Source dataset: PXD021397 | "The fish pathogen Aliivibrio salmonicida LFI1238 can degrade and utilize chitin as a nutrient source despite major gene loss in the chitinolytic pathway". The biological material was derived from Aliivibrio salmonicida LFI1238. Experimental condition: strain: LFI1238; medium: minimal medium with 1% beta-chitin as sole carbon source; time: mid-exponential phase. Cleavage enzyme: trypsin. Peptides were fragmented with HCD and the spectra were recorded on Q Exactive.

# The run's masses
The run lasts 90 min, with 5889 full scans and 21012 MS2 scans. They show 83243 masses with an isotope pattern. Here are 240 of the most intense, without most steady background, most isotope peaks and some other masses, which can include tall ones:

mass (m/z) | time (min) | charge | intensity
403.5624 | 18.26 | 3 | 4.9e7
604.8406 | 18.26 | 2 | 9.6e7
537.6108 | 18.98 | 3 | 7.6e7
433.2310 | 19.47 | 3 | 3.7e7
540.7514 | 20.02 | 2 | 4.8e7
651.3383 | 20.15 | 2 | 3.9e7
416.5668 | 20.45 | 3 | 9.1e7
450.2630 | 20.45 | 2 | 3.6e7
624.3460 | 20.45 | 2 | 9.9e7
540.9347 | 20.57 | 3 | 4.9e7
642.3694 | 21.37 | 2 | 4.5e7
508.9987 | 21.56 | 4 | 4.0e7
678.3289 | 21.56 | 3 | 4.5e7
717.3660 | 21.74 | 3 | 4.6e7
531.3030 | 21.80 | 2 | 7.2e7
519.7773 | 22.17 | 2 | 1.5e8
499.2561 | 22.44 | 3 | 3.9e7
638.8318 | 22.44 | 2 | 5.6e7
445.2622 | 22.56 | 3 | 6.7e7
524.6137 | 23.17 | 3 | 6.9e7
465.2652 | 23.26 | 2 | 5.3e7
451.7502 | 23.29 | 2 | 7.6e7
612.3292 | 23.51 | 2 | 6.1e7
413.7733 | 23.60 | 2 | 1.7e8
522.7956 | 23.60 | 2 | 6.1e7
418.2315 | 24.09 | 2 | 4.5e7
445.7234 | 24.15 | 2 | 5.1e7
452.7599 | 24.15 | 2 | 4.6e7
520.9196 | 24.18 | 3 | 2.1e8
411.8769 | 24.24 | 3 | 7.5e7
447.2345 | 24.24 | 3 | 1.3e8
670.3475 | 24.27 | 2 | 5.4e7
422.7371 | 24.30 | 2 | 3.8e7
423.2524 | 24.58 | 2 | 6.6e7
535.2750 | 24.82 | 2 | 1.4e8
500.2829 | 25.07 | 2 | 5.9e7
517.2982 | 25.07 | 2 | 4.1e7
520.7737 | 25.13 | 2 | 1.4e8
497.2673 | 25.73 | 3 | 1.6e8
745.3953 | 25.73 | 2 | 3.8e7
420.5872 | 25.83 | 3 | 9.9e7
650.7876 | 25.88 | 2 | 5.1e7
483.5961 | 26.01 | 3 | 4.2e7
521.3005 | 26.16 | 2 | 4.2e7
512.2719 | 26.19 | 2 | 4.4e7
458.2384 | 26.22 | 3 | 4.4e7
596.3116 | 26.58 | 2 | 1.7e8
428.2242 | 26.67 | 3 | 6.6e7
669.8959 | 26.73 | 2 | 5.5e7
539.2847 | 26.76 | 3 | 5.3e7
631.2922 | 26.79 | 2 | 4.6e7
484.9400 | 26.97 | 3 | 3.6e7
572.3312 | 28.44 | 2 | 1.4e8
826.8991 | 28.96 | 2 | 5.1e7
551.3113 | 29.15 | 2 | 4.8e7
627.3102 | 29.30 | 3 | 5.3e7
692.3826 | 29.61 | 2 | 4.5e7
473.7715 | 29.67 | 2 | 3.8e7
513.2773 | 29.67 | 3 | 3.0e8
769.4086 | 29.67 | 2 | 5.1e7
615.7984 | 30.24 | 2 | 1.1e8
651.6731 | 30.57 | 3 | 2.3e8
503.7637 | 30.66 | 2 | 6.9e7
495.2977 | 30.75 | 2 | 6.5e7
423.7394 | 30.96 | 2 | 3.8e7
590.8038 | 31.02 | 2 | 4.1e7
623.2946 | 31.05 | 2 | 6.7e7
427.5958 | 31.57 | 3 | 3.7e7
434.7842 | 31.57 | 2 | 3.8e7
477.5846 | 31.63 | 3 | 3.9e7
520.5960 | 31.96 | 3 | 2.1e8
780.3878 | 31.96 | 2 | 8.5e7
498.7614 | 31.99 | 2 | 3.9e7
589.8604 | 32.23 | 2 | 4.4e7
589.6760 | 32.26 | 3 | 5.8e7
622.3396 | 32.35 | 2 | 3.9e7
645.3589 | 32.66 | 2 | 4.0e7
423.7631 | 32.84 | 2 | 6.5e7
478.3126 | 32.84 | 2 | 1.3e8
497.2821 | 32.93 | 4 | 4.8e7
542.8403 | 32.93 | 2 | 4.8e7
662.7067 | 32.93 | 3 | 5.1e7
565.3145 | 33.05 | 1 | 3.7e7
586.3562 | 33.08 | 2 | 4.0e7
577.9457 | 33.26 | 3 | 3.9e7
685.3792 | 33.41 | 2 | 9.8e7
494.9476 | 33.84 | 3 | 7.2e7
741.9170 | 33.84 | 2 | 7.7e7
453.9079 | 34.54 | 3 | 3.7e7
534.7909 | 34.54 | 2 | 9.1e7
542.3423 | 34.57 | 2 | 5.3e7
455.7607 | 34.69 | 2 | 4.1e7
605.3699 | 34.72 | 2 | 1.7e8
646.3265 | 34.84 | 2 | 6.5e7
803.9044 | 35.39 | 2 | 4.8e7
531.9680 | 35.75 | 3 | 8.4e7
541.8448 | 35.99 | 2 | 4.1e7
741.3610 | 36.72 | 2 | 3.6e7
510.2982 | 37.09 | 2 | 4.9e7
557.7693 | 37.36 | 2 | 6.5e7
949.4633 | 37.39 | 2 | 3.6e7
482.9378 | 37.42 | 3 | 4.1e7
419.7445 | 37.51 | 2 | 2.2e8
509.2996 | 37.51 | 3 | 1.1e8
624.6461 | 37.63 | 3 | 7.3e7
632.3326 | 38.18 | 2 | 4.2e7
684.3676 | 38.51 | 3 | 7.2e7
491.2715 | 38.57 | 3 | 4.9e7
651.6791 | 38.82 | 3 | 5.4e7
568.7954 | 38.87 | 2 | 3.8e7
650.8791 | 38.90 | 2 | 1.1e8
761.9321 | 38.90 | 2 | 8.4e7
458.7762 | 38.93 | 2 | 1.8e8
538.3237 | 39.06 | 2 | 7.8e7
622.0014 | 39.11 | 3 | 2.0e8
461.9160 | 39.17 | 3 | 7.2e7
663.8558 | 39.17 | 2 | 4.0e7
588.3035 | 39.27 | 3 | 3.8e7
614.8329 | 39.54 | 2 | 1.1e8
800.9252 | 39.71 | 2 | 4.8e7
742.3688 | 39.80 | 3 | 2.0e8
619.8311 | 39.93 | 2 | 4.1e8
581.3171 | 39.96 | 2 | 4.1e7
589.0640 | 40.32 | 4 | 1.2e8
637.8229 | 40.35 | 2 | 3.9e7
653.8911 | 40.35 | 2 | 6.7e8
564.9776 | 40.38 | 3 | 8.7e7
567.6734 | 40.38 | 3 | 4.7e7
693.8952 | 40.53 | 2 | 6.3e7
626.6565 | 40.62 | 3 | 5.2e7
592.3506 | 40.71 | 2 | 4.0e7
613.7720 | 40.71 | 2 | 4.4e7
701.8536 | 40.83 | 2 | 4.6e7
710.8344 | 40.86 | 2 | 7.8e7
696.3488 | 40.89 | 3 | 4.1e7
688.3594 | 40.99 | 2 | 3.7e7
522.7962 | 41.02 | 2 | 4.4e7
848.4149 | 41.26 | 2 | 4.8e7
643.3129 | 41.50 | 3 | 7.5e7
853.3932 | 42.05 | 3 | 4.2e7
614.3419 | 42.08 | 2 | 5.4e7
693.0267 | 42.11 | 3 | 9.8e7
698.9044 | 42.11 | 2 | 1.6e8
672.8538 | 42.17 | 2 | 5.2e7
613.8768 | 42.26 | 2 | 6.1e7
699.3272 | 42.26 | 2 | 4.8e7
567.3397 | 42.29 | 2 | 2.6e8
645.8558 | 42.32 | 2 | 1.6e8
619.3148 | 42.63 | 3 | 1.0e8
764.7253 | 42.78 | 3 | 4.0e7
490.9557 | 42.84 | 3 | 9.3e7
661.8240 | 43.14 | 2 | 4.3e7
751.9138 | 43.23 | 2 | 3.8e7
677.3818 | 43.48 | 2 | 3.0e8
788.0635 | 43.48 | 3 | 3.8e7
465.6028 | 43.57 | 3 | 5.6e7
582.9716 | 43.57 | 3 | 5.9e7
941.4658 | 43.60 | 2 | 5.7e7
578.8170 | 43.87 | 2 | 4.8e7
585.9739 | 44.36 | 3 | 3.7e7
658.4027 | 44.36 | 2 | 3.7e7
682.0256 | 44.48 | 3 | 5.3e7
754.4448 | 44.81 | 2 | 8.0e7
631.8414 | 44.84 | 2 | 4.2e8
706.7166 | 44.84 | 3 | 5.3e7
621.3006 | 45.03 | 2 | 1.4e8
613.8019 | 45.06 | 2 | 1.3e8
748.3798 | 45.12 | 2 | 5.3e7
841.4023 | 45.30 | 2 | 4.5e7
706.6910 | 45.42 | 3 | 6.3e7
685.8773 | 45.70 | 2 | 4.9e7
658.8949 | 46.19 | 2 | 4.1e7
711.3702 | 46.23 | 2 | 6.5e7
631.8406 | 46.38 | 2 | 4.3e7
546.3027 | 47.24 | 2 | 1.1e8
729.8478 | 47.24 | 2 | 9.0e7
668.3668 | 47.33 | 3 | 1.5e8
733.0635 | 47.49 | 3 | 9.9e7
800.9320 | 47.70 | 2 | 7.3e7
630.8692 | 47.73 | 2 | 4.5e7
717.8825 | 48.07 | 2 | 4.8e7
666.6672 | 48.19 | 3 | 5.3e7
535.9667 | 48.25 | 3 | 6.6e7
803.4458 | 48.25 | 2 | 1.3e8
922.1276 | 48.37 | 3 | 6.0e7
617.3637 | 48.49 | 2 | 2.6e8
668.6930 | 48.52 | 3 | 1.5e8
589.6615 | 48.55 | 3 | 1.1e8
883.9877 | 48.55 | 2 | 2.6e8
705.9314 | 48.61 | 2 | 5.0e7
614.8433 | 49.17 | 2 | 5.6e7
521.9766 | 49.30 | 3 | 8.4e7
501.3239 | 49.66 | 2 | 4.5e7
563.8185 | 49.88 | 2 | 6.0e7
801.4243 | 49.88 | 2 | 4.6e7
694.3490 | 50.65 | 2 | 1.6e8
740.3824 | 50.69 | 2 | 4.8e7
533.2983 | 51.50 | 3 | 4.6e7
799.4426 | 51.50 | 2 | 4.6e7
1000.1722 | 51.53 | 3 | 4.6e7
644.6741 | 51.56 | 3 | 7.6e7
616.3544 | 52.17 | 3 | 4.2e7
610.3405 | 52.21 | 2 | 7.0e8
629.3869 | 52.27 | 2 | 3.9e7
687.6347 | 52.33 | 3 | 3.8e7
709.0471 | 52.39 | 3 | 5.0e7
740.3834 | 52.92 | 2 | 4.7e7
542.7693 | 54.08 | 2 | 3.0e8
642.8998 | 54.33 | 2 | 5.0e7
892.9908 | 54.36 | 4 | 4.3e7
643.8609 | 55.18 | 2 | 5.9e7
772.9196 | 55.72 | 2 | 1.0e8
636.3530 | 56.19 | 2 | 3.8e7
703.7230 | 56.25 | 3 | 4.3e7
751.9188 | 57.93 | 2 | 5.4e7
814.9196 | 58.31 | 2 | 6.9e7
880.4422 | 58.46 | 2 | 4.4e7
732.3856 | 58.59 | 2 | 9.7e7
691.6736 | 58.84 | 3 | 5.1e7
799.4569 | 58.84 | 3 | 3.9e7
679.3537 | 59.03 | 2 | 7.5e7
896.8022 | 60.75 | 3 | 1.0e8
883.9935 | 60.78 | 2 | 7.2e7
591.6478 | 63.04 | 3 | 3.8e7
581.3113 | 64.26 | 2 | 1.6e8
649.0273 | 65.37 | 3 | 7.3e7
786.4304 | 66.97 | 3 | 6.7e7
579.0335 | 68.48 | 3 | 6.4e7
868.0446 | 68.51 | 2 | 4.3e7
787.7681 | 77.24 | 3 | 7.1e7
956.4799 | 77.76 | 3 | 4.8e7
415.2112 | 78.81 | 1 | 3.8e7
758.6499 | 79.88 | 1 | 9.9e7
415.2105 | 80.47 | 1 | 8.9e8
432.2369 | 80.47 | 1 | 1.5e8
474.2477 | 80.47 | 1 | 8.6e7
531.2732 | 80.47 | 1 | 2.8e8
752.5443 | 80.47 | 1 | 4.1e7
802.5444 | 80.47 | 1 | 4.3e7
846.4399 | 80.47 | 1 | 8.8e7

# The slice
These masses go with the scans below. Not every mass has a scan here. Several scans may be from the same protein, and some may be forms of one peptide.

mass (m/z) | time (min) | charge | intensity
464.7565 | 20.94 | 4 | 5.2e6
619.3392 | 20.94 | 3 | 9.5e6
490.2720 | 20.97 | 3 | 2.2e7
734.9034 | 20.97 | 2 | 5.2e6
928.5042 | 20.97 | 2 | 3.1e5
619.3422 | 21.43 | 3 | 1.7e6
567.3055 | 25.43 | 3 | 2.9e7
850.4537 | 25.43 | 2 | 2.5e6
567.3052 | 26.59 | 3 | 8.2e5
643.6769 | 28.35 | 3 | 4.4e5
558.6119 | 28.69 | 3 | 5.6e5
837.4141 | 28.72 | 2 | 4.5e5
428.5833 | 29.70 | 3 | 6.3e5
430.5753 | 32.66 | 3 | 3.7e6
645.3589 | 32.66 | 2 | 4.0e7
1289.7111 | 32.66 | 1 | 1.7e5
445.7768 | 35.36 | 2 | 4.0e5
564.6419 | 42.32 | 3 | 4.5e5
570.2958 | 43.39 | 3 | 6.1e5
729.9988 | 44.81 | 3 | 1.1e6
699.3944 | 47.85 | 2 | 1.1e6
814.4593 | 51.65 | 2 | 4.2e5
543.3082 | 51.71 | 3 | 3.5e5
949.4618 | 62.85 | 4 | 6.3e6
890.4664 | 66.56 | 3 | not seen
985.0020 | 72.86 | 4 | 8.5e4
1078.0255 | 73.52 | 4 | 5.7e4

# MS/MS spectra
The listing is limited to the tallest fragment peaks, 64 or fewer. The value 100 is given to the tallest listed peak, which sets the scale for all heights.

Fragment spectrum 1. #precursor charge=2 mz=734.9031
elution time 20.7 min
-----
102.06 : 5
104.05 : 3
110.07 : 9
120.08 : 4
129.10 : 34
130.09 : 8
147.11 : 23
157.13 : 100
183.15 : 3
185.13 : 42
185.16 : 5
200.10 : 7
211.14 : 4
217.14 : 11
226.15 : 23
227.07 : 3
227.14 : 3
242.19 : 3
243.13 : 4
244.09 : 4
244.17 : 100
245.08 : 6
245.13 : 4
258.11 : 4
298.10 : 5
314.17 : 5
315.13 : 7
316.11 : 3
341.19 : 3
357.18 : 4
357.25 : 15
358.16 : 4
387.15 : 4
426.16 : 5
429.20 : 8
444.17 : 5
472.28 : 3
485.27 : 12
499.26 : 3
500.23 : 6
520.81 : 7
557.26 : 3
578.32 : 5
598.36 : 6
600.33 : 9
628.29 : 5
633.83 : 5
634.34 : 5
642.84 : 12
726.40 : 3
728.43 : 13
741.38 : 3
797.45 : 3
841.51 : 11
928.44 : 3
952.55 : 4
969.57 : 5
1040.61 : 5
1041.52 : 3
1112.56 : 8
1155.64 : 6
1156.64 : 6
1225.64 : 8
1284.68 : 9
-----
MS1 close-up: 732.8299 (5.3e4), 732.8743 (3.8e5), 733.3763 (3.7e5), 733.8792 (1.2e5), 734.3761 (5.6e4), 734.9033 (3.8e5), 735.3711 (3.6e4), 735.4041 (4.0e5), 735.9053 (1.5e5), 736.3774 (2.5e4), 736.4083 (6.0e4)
Explained peaks:
  102.06 E immonium
  129.10 y1-H2O
  130.09 y1-NH3
  147.11 y1
  157.13 a2
  183.15 internal LP-CO
  185.13 b2
  200.10 internal AQ
  211.14 internal LP
  226.15 y2-H2O
  227.07 internal ED-H2O
  227.14 y2-NH3
  242.19 internal LK
  243.13 internal IE
  244.09 internal QD
  244.17 y2
  245.08 internal ED
  298.10 internal EDA-H2O
  314.17 b3
  315.13 internal DAQ
  316.11 internal EDA
  357.18 internal QDL
  357.25 y3
  358.16 internal IED
  429.20 b4
  444.17 internal EDAQ
  472.28 y4
  485.27 internal LKQD
  500.23 b5
  520.81 y9²⁺
  578.32 y10²⁺
  600.33 y5
  628.29 b6
  633.83 y11-H2O²⁺
  634.34 y11-H2O²⁺ M+1
  642.84 y11²⁺
  728.43 y6
  741.38 b7
  841.51 y7
  952.55 y8-NH3
  969.57 y8
  1040.61 y9
  1112.56 b10
  1155.64 y10
  1156.64 y10 M+1
  1225.64 b11
  1284.68 y11
Plausible peptides:
#1 AIEDAQLKQDLPK, 99%

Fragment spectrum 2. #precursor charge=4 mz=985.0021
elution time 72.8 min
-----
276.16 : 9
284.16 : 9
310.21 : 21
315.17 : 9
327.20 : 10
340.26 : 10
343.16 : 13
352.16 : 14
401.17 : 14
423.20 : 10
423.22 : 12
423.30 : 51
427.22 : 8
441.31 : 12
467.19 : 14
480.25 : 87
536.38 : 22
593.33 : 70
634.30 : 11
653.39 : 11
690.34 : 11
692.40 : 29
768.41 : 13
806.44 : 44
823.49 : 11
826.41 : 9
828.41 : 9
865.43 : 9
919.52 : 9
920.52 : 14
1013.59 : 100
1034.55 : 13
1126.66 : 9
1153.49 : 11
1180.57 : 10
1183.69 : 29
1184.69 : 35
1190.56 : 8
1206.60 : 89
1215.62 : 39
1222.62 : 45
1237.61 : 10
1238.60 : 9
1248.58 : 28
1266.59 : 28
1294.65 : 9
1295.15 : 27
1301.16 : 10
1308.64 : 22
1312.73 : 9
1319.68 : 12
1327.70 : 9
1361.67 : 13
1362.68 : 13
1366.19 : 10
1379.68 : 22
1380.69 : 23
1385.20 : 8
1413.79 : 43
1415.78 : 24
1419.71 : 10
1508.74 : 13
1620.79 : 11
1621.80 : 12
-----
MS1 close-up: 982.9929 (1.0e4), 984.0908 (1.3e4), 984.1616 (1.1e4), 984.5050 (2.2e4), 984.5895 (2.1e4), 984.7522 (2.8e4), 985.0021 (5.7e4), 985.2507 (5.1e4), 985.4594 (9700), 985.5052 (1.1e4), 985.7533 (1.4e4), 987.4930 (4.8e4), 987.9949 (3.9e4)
Explained peaks: no ion series assigned
Plausible peptides: unknown

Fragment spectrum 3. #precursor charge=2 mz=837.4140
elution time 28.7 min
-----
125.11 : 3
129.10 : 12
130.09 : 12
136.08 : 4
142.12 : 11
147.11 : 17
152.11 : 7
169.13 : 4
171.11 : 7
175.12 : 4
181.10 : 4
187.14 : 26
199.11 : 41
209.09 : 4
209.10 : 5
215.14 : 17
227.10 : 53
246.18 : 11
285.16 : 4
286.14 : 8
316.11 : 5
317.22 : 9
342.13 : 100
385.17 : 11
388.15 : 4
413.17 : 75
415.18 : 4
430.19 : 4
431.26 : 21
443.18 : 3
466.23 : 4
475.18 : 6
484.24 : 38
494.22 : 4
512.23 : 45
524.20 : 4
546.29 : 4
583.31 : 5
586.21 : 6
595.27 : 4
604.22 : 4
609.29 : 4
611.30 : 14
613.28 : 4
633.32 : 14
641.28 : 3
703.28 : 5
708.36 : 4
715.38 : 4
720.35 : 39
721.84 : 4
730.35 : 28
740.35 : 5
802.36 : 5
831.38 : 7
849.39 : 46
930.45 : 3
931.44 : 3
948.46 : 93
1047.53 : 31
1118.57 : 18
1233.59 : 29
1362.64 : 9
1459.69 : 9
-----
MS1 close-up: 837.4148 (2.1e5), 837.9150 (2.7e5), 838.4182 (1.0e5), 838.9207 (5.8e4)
Explained peaks:
  129.10 y1-H2O
  130.09 y1-NH3
  147.11 y1
  171.11 internal AV
  181.10 internal TP-H2O
  187.14 a2
  199.11 internal TP
  209.09 internal PE-H2O
  215.14 b2
  227.10 internal PE
  246.18 y2
  285.16 internal NAV
  286.14 internal DAV
  316.11 internal EDA
  317.22 y3
  342.13 internal PED
  388.15 internal SDNA
  413.17 internal PEDA
  415.18 internal EDAV
  431.26 y4
  443.18 internal TPED
  512.23 internal PEDAV
  546.29 y5
  609.29 b6-H2O
  611.30 internal PEDAVV
  633.32 y6
  708.36 b7-H2O
  720.35 y7
  730.35 y14²⁺
  831.38 y8-H2O
  849.39 y8
  930.45 y9-H2O
  931.44 y9-NH3
  948.46 y9
  1047.53 y10
  1118.57 y11
  1233.59 y12
  1362.64 y13
  1459.69 y14
Plausible peptides:
#1 LTPEDAVVESSDNAVK, 99%

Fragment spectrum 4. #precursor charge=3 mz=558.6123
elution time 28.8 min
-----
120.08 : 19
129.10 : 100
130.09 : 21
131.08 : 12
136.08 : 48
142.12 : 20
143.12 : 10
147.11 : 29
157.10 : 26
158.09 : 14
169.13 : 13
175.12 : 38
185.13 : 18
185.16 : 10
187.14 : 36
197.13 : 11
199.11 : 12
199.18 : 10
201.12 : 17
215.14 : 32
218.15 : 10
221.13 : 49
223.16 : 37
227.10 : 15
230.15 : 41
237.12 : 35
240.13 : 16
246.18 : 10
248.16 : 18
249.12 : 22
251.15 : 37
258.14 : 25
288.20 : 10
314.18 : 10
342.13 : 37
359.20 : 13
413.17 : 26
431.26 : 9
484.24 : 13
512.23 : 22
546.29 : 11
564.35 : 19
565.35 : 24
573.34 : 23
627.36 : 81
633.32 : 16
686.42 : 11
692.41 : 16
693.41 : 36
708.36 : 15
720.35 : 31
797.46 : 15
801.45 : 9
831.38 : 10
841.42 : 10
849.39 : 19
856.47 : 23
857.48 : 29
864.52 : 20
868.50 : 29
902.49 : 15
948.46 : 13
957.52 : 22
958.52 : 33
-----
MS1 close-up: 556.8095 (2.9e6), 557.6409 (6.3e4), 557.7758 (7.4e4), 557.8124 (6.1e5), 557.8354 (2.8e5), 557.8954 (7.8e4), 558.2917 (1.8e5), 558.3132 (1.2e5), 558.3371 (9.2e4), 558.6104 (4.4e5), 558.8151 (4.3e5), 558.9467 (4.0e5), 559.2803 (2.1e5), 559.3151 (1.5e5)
The same neutral mass as scan 3, in a different charge state and at about the same time. Recurring here: that scan's y1, y2, y4, y5, y6, y7, y8 and y9.
Explained peaks:
  129.10 y1-H2O
  130.09 y1-NH3
  147.11 y1
  187.14 a2
  197.13 b2-H2O
  215.14 b2
  246.18 y2
  431.26 y4
  546.29 y5
  633.32 y6
  708.36 b7-H2O
  720.35 y7
  831.38 y8-H2O
  849.39 y8
  948.46 y9
Plausible peptides:
#1 LTPEDAVVESSDNAVK, 99%

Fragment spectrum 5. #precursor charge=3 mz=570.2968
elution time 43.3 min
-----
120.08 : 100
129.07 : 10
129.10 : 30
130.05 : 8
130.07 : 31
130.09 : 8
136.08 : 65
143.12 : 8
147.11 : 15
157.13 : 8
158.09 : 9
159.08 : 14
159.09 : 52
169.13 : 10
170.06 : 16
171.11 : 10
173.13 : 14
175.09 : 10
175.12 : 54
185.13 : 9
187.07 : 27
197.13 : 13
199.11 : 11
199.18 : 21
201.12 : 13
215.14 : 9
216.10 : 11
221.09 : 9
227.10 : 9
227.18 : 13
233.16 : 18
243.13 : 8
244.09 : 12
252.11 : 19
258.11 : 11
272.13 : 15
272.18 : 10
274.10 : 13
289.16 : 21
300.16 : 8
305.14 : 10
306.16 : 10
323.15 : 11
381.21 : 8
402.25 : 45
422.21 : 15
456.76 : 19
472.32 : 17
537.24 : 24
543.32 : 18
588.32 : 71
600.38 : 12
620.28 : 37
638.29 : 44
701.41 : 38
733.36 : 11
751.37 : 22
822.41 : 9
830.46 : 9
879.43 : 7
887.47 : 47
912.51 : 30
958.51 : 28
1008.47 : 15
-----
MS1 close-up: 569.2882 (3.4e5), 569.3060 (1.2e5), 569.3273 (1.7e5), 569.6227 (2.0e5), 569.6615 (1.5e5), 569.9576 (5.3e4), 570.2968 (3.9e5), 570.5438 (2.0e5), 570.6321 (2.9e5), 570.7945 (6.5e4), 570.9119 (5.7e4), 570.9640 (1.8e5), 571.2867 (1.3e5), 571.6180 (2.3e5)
Explained peaks:
  129.07 internal AG
  143.12 internal AV-CO
  157.13 internal LA-CO
  158.09 y1-NH3
  159.08 internal GE-CO
  159.09 W immonium
  171.11 internal AV
  175.12 y1
  185.13 internal LA
  187.07 internal GE
  197.13 internal TL-H2O
  215.14 internal TL
  243.13 internal EL
  252.11 b2
  258.11 internal AGE
  272.13 y2-NH3
  289.16 y2
  300.16 internal GEL
  305.14 b3-H2O
  323.15 b3
  402.25 y3
  422.21 b4
  537.24 b5
  588.32 y4
  620.28 b6-H2O
  638.29 b6
  701.41 y5
  733.36 b7-H2O
  751.37 b7
  822.41 b8
  830.46 y6
  879.43 b9
  887.47 y7
  958.51 y8
  1008.47 b10
Plausible peptides:
#1 HNAVDTLAGELWLNR, 99%

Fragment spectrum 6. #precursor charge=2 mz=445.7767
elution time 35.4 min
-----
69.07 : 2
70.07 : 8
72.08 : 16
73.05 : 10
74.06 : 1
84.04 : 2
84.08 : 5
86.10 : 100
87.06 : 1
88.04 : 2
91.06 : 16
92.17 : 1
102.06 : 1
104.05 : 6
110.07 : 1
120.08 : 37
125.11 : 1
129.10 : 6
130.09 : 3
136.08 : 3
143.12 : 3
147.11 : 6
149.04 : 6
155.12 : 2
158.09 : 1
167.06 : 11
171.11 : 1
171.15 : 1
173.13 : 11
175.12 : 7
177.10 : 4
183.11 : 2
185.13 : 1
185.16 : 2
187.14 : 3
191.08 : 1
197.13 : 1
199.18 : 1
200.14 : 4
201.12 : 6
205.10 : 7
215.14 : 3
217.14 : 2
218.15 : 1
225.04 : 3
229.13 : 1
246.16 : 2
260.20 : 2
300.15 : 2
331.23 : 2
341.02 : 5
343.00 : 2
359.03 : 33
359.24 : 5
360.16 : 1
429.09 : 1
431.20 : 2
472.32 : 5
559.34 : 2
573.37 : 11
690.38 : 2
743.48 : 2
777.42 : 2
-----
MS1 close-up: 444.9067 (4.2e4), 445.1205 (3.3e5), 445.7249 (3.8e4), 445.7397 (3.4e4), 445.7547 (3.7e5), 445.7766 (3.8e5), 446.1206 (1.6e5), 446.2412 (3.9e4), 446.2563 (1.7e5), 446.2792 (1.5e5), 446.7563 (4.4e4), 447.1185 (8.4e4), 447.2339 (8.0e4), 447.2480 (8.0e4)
Explained peaks:
  74.06 T immonium
  86.10 L/I immonium
  120.08 F immonium
  143.12 internal GI-CO
  158.09 y1-NH3
  171.11 internal GI
  175.12 y1
  177.10 a2
  185.13 internal IA
  187.14 internal IT-CO
  197.13 internal IT-H2O
  205.10 b2
  215.14 internal IT
  229.13 y2-NH3
  246.16 y2
  359.24 y3
  472.32 y4
  573.37 y5
  743.48 y7
Plausible peptides:
#1 FGITIIAR, 99%
Probable co-eluting peptide: LSMLDAIK, 2+, precursor 445.75. Ions: y1 147.11, b2 201.12, y2 260.20, y3 331.23, y5 559.34, y6 690.38, y7 777.42

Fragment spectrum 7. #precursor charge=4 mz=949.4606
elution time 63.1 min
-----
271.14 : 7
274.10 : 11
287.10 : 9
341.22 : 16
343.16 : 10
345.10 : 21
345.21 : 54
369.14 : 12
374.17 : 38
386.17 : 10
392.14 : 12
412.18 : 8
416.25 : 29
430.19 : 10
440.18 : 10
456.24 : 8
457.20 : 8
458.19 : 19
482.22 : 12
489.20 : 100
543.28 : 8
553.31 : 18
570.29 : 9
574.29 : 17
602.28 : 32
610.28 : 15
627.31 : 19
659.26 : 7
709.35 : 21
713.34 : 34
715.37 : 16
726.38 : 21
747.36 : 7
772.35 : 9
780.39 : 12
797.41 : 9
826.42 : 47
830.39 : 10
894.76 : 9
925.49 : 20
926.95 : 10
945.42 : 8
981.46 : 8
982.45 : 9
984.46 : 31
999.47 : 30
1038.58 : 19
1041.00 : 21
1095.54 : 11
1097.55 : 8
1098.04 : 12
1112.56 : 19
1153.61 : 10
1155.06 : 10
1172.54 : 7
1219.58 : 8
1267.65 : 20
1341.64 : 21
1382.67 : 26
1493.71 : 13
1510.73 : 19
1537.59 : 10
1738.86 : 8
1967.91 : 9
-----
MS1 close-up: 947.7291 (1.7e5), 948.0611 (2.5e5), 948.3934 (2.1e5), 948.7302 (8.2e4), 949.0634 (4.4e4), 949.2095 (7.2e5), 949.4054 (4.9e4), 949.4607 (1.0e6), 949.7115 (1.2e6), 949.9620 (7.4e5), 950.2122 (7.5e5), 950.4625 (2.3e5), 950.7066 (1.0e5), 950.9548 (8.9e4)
Explained peaks: no ion series assigned
Plausible peptides: none found
Seems to contain ions of: NIIDNGVASDIPFEDLIDDNIQDNDLVLC(cam)HAPTK, 4+, precursor 949.21. Ions: b3 341.22, y3 345.21, y4 416.25, b4 456.24, y5 553.31, b5 570.29, b6 627.31, y6 713.34, b7 726.38, b8 797.41, y7 826.42, y8 925.49, b10 999.47, y9 1038.58, b11 1112.56, y10 1153.61, y11 1267.65, y12 1382.67, y13 1510.73, y17 1967.91

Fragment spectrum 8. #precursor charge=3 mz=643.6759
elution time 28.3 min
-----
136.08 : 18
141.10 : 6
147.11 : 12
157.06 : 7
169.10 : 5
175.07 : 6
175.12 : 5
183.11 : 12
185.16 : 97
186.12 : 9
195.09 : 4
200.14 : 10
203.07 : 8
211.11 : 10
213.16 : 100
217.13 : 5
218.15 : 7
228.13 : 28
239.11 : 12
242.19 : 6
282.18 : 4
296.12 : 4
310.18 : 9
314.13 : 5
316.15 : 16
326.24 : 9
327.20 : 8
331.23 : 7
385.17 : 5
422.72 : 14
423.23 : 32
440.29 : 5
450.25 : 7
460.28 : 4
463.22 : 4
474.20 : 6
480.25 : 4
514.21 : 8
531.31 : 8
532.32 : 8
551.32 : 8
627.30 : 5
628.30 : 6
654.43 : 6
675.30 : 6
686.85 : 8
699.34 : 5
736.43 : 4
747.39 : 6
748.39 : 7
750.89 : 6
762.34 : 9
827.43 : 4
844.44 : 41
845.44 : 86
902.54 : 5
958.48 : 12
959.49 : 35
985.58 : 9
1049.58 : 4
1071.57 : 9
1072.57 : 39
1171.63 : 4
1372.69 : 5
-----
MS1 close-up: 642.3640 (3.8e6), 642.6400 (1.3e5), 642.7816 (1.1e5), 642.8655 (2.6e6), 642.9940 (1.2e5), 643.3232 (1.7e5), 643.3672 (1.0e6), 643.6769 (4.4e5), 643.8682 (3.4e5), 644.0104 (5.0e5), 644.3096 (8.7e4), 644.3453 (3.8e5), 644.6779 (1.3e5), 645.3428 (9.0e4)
Explained peaks: no ion series assigned
Plausible peptides: not identified
Seems to contain ions of: IVINPSEAELAK, 2+, precursor 642.36. Ions: y1 147.11, b2 213.16, y2 218.15, b3 326.24, y3 331.23, b4 440.29, y4 460.28, y5 531.31, y7 747.39, y8 844.44, y9 958.48, y10 1071.57

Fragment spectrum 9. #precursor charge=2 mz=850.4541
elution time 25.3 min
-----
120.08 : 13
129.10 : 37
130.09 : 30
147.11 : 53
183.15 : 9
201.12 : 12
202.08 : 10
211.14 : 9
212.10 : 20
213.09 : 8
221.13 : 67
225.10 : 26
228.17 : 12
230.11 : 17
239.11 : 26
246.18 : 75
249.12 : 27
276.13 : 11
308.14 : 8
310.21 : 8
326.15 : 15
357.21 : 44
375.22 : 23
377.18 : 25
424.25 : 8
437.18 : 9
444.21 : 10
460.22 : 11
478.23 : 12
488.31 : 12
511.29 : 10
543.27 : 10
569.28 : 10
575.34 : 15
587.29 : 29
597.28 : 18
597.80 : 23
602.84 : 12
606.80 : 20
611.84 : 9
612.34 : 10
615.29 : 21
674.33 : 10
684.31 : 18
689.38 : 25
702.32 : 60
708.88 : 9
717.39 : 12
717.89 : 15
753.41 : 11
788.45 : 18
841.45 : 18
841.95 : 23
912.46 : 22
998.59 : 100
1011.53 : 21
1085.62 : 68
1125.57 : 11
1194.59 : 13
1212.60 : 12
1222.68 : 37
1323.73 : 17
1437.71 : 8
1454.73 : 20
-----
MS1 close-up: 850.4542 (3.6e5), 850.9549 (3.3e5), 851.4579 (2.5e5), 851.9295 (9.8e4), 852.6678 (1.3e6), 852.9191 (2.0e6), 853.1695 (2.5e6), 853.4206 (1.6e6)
Explained peaks:
  120.08 F immonium
  129.10 y1-H2O
  130.09 y1-NH3
  147.11 y1
  183.15 internal PI-CO
  201.12 internal SI
  202.08 internal NS
  211.14 internal PI
  212.10 internal QT-H2O
  221.13 a2
  225.10 internal HS
  228.17 y2-H2O
  230.11 internal QT
  239.11 internal TH
  246.18 y2
  249.12 b2
  276.13 internal FQ
  308.14 internal THS-H2O
  310.21 internal PIV
  326.15 internal THS
  357.21 y3-H2O
  375.22 y3
  377.18 b3
  424.25 internal PIVN
  444.21 internal NSIE
  460.22 b4-H2O
  478.23 b4
  488.31 y4
  511.29 internal PIVNS
  575.34 y5
  587.29 a5
  597.28 b5-H2O
  597.80 b11-H2O²⁺
  602.84 y11-H2O²⁺
  606.80 b11²⁺
  611.84 y11²⁺
  612.34 y11²⁺ M+1
  615.29 b5
  674.33 a6
  684.31 b6-H2O
  689.38 y6
  702.32 b6
  717.39 y13-H2O²⁺
  717.89 y13-NH3²⁺
  788.45 y7
  841.45 p-H2O²⁺
  841.95 p-H2O²⁺ M+1
  912.46 b8
  998.59 y9
  1011.53 b9
  1085.62 y10
  1125.57 b10
  1194.59 b11-H2O
  1212.60 b11
  1222.68 y11
  1323.73 y12
  1437.71 b13-NH3
  1454.73 b13
Plausible peptides:
#1 TFQTHSPIVNSIEVK, 99%

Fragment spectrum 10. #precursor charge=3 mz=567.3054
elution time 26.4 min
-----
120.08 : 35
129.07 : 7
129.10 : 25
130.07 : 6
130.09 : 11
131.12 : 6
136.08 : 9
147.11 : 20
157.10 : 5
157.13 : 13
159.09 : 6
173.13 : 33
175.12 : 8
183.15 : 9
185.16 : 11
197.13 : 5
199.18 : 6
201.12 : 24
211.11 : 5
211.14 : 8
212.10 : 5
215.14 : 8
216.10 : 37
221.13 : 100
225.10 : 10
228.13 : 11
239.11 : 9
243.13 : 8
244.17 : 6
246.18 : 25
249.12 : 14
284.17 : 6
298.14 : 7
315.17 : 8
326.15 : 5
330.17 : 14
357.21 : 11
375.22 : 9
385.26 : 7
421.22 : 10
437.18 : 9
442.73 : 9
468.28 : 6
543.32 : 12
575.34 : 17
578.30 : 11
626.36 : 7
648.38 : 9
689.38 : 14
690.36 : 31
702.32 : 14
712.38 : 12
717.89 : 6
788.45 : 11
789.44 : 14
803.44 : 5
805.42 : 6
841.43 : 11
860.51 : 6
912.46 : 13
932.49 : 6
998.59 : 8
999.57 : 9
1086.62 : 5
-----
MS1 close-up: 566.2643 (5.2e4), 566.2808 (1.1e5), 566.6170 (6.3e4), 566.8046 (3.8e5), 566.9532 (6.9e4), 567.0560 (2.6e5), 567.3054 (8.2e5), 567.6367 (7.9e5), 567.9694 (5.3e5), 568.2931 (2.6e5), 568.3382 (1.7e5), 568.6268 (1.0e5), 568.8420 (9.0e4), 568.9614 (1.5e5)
The same neutral mass as scan 9, in a different charge state. Recurring here: that scan's b8, y1, y2, y3, y5, y6, y7 and y9.
Explained peaks:
  120.08 F immonium
  129.10 y1-H2O
  130.09 y1-NH3
  147.11 y1
  221.13 a2
  246.18 y2
  249.12 b2
  315.17 internal NSI
  326.15 internal THS
  330.17 internal SIE
  357.21 y3-H2O
  375.22 y3
  575.34 y5
  689.38 y6
  702.32 b6
  717.89 y13-NH3²⁺
  788.45 y7
  912.46 b8
  998.59 y9
Plausible peptides:
#1 TFQTHSPIVNSIEVK, 99%

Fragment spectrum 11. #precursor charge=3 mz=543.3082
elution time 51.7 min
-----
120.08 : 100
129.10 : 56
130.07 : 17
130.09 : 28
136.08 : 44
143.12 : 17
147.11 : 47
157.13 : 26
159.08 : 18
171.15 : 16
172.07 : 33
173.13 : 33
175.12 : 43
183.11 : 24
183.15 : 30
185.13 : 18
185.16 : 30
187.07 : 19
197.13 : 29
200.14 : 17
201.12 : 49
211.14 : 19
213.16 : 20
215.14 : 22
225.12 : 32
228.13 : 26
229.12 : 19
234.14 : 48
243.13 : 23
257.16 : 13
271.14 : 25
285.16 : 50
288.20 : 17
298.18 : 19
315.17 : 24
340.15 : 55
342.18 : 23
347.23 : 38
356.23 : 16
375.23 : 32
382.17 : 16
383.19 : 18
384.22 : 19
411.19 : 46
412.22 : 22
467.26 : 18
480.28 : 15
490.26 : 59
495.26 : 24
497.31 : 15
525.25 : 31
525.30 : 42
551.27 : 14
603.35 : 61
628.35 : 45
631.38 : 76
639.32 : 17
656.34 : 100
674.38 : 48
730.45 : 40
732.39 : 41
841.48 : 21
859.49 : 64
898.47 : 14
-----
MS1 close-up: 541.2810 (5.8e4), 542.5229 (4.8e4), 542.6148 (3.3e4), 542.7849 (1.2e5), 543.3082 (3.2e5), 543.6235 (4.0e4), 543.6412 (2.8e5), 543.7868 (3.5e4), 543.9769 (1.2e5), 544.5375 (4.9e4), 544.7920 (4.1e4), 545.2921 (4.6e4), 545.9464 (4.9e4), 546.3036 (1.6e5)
Explained peaks:
  129.10 y1-H2O
  130.09 y1-NH3
  147.11 y1
  234.14 y2
  271.14 internal VGN
  285.16 internal GNI
  298.18 internal PIS
  315.17 internal ISN
  342.18 b3
  347.23 y3
  384.22 internal VGNI
  412.22 internal PISN
  525.25 b5-H2O
  525.30 internal PISNI
  628.35 a6
  631.38 y6
  639.32 b6-NH3
  656.34 b6
  730.45 y7
  841.48 y8-H2O
  859.49 y8
  898.47 b8
Plausible peptides:
#1 MPISNIIEVGNIISK, 99%

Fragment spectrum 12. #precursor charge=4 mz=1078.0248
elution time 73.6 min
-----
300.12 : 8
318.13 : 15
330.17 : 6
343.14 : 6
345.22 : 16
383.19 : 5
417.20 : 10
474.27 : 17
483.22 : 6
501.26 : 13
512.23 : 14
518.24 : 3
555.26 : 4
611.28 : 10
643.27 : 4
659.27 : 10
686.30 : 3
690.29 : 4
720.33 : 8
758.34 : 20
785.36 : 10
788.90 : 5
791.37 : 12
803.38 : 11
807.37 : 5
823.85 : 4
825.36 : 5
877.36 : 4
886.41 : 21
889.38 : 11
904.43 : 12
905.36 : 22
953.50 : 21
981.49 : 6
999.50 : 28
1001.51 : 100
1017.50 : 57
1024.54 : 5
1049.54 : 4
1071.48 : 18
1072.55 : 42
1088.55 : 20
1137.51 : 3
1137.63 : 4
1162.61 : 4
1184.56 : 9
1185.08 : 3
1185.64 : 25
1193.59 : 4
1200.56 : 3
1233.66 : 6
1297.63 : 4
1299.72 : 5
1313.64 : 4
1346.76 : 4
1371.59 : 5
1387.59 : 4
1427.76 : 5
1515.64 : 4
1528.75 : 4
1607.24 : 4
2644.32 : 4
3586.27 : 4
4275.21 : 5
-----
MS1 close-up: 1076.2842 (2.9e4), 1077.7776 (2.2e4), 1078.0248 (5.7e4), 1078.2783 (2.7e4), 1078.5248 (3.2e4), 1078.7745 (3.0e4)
Explained peaks: no ion series assigned
Plausible peptides: unidentified

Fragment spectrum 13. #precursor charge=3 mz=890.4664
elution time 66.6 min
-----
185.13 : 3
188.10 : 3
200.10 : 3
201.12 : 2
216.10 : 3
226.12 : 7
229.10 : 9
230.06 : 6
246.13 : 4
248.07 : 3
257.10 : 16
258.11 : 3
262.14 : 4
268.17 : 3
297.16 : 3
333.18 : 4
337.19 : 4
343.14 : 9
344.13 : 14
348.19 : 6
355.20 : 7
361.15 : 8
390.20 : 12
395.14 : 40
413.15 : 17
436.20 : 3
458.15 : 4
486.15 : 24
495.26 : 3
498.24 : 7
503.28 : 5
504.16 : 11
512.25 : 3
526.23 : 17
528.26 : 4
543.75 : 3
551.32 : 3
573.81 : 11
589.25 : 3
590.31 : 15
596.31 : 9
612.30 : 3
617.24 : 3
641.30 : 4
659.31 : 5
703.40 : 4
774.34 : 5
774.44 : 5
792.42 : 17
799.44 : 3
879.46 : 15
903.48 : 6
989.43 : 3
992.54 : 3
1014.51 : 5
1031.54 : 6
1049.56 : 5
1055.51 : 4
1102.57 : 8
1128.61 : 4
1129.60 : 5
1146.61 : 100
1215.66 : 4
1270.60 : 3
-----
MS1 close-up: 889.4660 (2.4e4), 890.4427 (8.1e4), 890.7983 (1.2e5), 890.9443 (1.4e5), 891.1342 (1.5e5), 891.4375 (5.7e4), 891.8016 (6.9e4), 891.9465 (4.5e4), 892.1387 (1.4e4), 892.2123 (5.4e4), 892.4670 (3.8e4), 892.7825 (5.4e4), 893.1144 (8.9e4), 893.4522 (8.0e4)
Explained peaks:
  188.10 a2
  216.10 b2
  262.14 y2
  333.18 y3
  390.20 y4
  503.28 y5
  512.25 b5
  590.31 y6
  641.30 b6-H2O
  659.31 b6
  703.40 y7
  774.44 y8
  903.48 y9
  989.43 b9
  1014.51 y10-NH3
  1031.54 y10
  1102.57 y11
  1215.66 y12
  1270.60 b12
Plausible peptides:
#1 NTPQAFSQDPLALALAQEAISIGADK, 99%

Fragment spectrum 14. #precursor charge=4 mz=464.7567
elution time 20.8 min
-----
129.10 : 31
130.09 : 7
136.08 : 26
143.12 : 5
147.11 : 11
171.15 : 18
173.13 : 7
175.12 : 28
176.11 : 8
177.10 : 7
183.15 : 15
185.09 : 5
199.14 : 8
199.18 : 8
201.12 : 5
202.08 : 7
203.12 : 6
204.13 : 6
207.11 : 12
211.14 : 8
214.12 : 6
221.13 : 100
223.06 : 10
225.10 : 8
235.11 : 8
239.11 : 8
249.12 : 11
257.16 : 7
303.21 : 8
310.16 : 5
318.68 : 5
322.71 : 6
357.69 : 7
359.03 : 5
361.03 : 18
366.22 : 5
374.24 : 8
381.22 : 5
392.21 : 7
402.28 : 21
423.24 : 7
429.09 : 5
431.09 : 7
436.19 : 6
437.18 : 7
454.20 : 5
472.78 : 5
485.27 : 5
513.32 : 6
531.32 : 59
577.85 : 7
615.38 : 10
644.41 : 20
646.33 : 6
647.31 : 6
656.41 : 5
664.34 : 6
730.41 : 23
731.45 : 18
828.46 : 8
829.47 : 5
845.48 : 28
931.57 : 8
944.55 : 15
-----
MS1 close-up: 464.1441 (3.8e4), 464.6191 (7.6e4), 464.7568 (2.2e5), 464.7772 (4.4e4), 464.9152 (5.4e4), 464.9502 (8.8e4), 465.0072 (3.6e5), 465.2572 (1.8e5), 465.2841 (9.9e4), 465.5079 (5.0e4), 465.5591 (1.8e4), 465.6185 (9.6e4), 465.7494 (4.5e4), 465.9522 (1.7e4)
Compared with scan 10, this peptide measures about 156.10 Da heavier. Recurring here: scan 10's b2. Shifted by that mass: scan 10's y1 to 303.21 (y2 here), y2 to 402.28 (y3 here), y3 to 531.32 (y4 here), y5 to 731.45 (y6 here), y6 to 845.48 (y7 here).
Explained peaks:
  173.13 internal SI-CO
  175.12 y1
  183.15 internal PI-CO
  185.09 internal SP
  201.12 internal SI
  202.08 internal NS
  211.14 internal PI
  214.12 internal VN
  221.13 a2
  225.10 internal HS
  239.11 internal TH
  249.12 b2
  257.16 y4-H2O²⁺
  303.21 y2
  322.71 y5²⁺
  366.22 y6²⁺
  402.28 y3
  423.24 y7²⁺
  454.20 internal QTHS
  472.78 y8²⁺
  513.32 y4-H2O
  531.32 y4
  577.85 y10²⁺
  644.41 y5
  731.45 y6
  828.46 y7-NH3
  845.48 y7
  944.55 y8
Plausible peptides:
#1 TFQTHSPIVNSIEVKR, 99%

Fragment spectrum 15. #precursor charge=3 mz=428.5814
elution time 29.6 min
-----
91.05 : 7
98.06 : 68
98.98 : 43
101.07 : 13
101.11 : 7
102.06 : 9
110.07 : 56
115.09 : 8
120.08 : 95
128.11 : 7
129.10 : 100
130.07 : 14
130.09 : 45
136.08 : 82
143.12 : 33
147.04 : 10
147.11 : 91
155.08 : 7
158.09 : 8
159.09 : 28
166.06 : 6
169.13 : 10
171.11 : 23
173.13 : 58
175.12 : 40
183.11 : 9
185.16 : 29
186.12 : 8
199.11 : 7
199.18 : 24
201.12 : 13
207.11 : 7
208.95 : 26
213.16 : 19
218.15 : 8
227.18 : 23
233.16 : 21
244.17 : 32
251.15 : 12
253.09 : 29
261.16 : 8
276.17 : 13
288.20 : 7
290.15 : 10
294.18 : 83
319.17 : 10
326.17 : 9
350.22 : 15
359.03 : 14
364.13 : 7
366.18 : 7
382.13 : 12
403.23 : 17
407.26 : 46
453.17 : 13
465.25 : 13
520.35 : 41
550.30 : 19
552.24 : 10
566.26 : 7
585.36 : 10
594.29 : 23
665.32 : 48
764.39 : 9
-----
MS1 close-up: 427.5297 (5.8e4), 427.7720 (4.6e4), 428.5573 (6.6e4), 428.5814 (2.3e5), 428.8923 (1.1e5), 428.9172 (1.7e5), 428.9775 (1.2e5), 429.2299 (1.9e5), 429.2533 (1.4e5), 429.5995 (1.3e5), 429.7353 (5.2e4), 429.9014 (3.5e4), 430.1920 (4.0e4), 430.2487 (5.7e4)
Explained peaks:
  101.11 K immonium
  102.06 E immonium
  110.07 H immonium
  120.08 F immonium
  129.10 y1-H2O
  130.09 y1-NH3
  147.11 y1
  185.16 a2
  213.16 b2
  276.17 y2-H2O
  294.18 y2
  350.22 b3
  364.13 internal HDE-H2O
  366.18 internal IHD
  382.13 internal HDE
  407.26 y3
  453.17 internal HDEA
  465.25 b4
  520.35 y4
  594.29 b5
  665.32 b6
  764.39 b7
Plausible peptides:
#1 VIHDEAVILFK, 90%

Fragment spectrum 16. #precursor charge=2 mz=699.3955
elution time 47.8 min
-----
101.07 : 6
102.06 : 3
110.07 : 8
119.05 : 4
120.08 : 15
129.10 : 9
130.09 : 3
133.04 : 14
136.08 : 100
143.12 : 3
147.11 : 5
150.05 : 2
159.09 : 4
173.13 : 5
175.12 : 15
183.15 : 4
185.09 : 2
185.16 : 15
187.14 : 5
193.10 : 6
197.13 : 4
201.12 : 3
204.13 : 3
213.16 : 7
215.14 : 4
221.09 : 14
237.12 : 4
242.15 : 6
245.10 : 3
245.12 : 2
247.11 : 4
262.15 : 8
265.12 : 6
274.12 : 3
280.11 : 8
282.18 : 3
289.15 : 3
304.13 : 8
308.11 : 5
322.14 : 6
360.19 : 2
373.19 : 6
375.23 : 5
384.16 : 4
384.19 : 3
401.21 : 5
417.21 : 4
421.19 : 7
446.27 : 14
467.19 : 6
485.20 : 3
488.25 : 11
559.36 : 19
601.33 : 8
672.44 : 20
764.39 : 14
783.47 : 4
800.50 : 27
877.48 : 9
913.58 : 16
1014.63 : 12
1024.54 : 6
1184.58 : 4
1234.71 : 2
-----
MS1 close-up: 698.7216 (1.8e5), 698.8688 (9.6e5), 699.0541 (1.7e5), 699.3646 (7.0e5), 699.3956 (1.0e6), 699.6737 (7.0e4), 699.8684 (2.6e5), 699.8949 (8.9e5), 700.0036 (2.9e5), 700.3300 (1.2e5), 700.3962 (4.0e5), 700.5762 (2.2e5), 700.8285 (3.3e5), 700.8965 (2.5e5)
Explained peaks:
  101.07 Q immonium
  136.08 Y immonium
  173.13 internal LS-CO
  175.12 y1
  187.14 internal TL-CO
  193.10 a2
  197.13 internal TL-H2O
  201.12 internal LS
  215.14 internal TL
  221.09 b2
  237.12 internal YT-CO
  242.15 internal LQ
  245.12 y2-NH3
  247.11 internal YT-H2O
  262.15 y2
  265.12 internal YT
  304.13 internal GYT-H2O
  322.14 internal GYT
  375.23 y3
  384.16 b3
  446.27 y4
  467.19 b4-H2O
  485.20 b4
  559.36 y5
  672.44 y6
  783.47 y7-NH3
  800.50 y7
  913.58 y8
  1014.63 y9
  1234.71 y11
Plausible peptides:
#1 YGYTLQILALSR, 99%
Probable co-eluting peptide: VLC(cam)FLYLSPER, 2+, precursor 698.87. Ions: b2 213.16, b3 373.19, y3 401.21, y4 488.25, y5 601.33, y6 764.39, y7 877.48, y8 1024.54, y9 1184.58

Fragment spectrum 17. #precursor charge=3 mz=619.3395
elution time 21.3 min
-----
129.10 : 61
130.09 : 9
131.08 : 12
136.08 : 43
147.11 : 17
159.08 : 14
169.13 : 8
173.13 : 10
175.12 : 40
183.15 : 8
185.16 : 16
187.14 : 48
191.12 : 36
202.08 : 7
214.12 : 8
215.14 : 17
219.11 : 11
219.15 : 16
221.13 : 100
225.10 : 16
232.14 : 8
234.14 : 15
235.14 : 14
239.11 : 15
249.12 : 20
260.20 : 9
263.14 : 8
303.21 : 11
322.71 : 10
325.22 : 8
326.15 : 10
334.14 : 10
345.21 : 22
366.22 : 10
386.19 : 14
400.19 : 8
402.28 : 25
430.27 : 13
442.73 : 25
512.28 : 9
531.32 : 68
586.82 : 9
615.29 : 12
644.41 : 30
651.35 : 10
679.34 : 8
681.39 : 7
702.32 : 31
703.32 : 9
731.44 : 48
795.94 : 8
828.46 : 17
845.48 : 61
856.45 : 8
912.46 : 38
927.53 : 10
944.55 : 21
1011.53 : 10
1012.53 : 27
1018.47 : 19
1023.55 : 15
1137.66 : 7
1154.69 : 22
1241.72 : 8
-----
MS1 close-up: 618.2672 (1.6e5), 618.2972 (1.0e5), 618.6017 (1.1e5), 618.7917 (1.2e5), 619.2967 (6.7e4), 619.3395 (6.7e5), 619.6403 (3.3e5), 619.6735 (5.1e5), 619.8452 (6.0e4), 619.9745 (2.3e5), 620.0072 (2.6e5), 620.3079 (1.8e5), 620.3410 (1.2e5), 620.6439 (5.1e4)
The same neutral mass as scan 14, at another charge. Recurring here: scan 14's y3, y4, y5, y5²⁺, y6, y6²⁺, y7 and y8.
Explained peaks:
  175.12 y1
  202.08 internal NS
  214.12 internal VN
  221.13 a2
  225.10 internal HS
  239.11 internal TH
  249.12 b2
  303.21 y2
  322.71 y5²⁺
  326.15 internal THS
  366.22 y6²⁺
  400.19 b7²⁺
  402.28 y3
  531.32 y4
  615.29 b5
  644.41 y5
  681.39 y12-NH3²⁺
  702.32 b6
  731.44 y6
  795.94 y14-NH3²⁺
  828.46 y7-NH3
  845.48 y7
  912.46 b8
  927.53 y8-NH3
  944.55 y8
  1011.53 b9
  1137.66 y10-NH3
  1154.69 y10
  1241.72 y11
Plausible peptides:
#1 TFQTHSPIVNSIEVKR, 99%

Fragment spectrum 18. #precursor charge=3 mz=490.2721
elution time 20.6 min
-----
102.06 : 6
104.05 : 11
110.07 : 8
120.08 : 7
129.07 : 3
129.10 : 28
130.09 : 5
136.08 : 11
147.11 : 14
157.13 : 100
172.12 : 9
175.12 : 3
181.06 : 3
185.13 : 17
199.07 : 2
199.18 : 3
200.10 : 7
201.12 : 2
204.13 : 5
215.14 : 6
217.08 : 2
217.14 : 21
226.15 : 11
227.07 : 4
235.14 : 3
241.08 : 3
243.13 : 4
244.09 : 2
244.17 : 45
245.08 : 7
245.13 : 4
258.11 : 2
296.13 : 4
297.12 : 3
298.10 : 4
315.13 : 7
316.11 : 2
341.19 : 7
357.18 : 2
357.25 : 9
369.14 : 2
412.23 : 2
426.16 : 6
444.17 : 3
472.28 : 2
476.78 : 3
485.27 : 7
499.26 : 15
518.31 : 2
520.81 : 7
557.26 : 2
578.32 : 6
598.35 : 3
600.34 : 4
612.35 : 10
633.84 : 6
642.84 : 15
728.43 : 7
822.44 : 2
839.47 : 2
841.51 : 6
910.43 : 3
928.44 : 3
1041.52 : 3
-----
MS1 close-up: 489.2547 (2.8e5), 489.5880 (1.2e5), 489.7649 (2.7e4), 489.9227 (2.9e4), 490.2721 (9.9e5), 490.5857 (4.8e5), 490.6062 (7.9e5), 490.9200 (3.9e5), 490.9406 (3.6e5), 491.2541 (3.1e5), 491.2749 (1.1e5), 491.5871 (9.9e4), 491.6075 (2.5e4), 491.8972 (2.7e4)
The same neutral mass as scan 1, at another charge and at about the same time. Shared peaks include scan 1's y3, y4, y5, y6, y7, y9²⁺, y10²⁺ and y11²⁺.
Explained peaks:
  102.06 E immonium
  129.10 y1-H2O
  130.09 y1-NH3
  147.11 y1
  157.13 a2
  185.13 b2
  200.10 internal AQ
  215.14 internal IE-CO
  217.08 internal ED-CO
  226.15 y2-H2O
  227.07 internal ED-H2O
  243.13 internal IE
  244.09 internal QD
  244.17 y2
  245.08 internal ED
  298.10 internal EDA-H2O
  315.13 internal DAQ
  316.11 internal EDA
  357.18 internal QDL
  357.25 y3
  444.17 internal EDAQ
  472.28 y4
  476.78 y8-NH3²⁺
  485.27 internal LKQD
  520.81 y9²⁺
  578.32 y10²⁺
  600.34 y5
  633.84 y11-H2O²⁺
  642.84 y11²⁺
  728.43 y6
  841.51 y7
Plausible peptides:
#1 AIEDAQLKQDLPK, 99%
Probable co-eluting peptide: MLEEQNLISAHGK, 3+, precursor 490.59. Ions: y2 204.13, b2 245.13, y3 341.19, y4 412.23, y5 499.26, y6 612.35, y8 839.47

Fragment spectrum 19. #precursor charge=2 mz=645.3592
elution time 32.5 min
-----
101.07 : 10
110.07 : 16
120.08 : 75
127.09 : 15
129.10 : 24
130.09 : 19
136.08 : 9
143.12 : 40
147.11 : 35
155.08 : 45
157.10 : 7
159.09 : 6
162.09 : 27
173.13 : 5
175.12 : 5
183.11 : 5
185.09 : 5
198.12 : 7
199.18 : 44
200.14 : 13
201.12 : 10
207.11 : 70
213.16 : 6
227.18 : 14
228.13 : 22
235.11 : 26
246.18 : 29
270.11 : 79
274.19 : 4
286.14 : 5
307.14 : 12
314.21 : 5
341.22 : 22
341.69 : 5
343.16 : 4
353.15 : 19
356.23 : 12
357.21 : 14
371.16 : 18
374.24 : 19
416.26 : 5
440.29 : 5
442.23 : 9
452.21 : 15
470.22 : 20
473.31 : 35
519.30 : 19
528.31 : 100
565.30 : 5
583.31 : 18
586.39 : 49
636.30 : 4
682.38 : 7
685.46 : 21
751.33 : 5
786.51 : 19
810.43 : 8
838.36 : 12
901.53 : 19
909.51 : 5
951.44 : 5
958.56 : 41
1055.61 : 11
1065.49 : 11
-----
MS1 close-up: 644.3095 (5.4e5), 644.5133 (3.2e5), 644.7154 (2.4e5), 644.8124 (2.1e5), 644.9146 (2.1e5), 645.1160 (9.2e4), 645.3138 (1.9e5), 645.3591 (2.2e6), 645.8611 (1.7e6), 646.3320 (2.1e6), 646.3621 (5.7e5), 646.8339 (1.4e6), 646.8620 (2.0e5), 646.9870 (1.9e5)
Explained peaks:
  101.07 Q immonium
  120.08 F immonium
  127.09 internal PG-CO
  129.10 y1-H2O
  130.09 y1-NH3
  147.11 y1
  155.08 internal PG
  157.10 internal SP-CO
  173.13 internal TV-CO
  183.11 internal TV-H2O
  185.09 internal SP
  200.14 internal VQ-CO
  201.12 internal TV
  207.11 a2
  213.16 internal VI
  228.13 internal VQ
  235.11 b2
  246.18 y2
  270.11 internal PGD
  314.21 internal TVI
  356.23 y3-H2O
  357.21 y3-NH3
  371.16 internal PGDT
  374.24 y3
  440.29 internal VIVQ
  470.22 internal PGDTV
  473.31 y4
  519.30 y10-H2O²⁺
  528.31 y10²⁺
  583.31 internal PGDTVI
  586.39 y5
  685.46 y6
  786.51 y7
  901.53 y8
  958.56 y9
  1055.61 y10
Plausible peptides:
#1 FSPGDTVIVQVK, 99%
Probable co-eluting peptide: LINLSDSLEC(cam)K, 2+, precursor 646.33. Ions: b2 227.18, y2 307.14, b3 341.22, y5 636.30, y6 751.33, y7 838.36, y8 951.44, y9 1065.49

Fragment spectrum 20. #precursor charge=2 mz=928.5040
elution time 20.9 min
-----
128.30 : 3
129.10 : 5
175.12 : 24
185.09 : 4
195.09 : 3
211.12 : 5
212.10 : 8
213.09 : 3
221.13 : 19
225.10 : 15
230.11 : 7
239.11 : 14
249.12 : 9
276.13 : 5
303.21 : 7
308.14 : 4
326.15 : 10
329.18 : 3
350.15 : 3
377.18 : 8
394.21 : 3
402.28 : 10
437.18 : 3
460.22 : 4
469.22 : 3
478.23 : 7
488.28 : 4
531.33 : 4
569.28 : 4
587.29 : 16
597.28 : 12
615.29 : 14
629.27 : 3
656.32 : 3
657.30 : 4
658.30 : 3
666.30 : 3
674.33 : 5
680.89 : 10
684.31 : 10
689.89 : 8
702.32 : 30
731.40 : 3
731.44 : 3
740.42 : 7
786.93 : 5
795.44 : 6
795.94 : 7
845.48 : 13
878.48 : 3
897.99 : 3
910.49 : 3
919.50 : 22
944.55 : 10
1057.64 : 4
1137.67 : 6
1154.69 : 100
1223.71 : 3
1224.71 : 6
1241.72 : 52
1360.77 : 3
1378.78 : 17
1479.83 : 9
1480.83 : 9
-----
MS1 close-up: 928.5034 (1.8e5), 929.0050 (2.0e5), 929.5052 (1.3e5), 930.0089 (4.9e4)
Same neutral mass as scan 17, at another charge and at about the same time. Recurring here: scan 17's y2, y3, y4, y6, y7, y8, y10 and y11.
Explained peaks:
  175.12 y1
  185.09 internal SP
  211.12 internal TH-CO
  212.10 internal QT-H2O
  221.13 a2
  225.10 internal HS
  230.11 internal QT
  239.11 internal TH
  249.12 b2
  276.13 internal FQ
  303.21 y2
  308.14 internal THS-H2O
  326.15 internal THS
  377.18 b3
  402.28 y3
  460.22 b4-H2O
  478.23 b4
  531.33 y4
  587.29 a5
  597.28 b5-H2O
  615.29 b5
  674.33 a6
  680.89 y12-H2O²⁺
  684.31 b6-H2O
  689.89 y12²⁺
  702.32 b6
  731.40 y13-H2O²⁺
  731.44 y6
  740.42 y13²⁺
  795.44 y14-H2O²⁺
  795.94 y14-NH3²⁺
  845.48 y7
  919.50 p-H2O²⁺
  944.55 y8
  1057.64 y9
  1137.67 y10-NH3
  1154.69 y10
  1223.71 y11-H2O
  1241.72 y11
  1360.77 y12-H2O
  1378.78 y12
  1479.83 y13
  1480.83 y13 M+1
Plausible peptides:
#1 TFQTHSPIVNSIEVKR, 99%

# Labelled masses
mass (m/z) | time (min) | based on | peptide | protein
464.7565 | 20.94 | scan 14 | TFQTHSPIVNSIEVKR | rplS
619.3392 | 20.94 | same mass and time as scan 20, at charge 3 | TFQTHSPIVNSIEVKR | rplS
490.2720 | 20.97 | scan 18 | AIEDAQLKQDLPK | rplS
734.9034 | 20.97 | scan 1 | AIEDAQLKQDLPK | rplS
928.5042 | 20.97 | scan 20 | TFQTHSPIVNSIEVKR | rplS
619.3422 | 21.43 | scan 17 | TFQTHSPIVNSIEVKR | rplS
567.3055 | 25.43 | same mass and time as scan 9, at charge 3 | TFQTHSPIVNSIEVK | rplS
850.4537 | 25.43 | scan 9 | TFQTHSPIVNSIEVK | rplS
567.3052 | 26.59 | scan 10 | TFQTHSPIVNSIEVK | rplS
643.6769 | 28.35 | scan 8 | unlabelled | -
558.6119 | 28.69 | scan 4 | LTPEDAVVESSDNAVK | Lipoprotein, may be involved in cell division (B6ERR0)
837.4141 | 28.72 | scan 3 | LTPEDAVVESSDNAVK | Lipoprotein, may be involved in cell division (B6ERR0)
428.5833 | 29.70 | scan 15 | VIHDEAVILFK | Transmembrane protein (B6ESS1)
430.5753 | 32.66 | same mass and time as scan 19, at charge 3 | FSPGDTVIVQVK | rplS
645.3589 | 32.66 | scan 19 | FSPGDTVIVQVK | rplS
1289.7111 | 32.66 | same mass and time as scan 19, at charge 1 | FSPGDTVIVQVK | rplS
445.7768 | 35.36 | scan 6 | FGITIIAR | fdhD
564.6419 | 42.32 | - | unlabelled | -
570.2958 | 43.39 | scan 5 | HNAVDTLAGELWLNR | fdhD
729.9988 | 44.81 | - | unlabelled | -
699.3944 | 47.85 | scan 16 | YGYTLQILALSR | Lipoprotein, may be involved in cell division (B6ERR0)
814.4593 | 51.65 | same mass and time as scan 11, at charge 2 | MPISNIIEVGNIISK | Plasmid stabilisation system protein (B6ERG8)
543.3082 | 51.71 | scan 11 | MPISNIIEVGNIISK | Plasmid stabilisation system protein (B6ERG8)
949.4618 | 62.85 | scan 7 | unlabelled | -
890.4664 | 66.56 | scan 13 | NTPQAFSQDPLALALAQEAISIGADK | Transmembrane protein (B6ESS1)
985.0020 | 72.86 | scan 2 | unlabelled | -
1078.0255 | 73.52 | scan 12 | unlabelled | -

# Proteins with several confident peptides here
- Scans 1, 9, 10, 14, 17, 18, 19 and 20: 4 peptides of Large ribosomal subunit protein bL19 (rplS, B6EGC2). These scans cover residues 7-31 and 73-88 of its 117 residues.
- Scans 3, 4 and 16: 2 peptides of Lipoprotein, may be involved in cell division (VSAL_II0640, B6ERR0). These scans cover residues 65-80 and 95-106 of its 185 residues.
- Scans 5 and 6: 2 peptides of Sulfur carrier protein FdhD (fdhD, B6EKW0). These scans cover residues 188-202 and 249-256 of its 283 residues.
- Scans 13 and 15: 2 peptides of Transmembrane protein (VSAL_II1014, B6ESS1). These scans cover residues 72-97 and 118-128 of its 178 residues.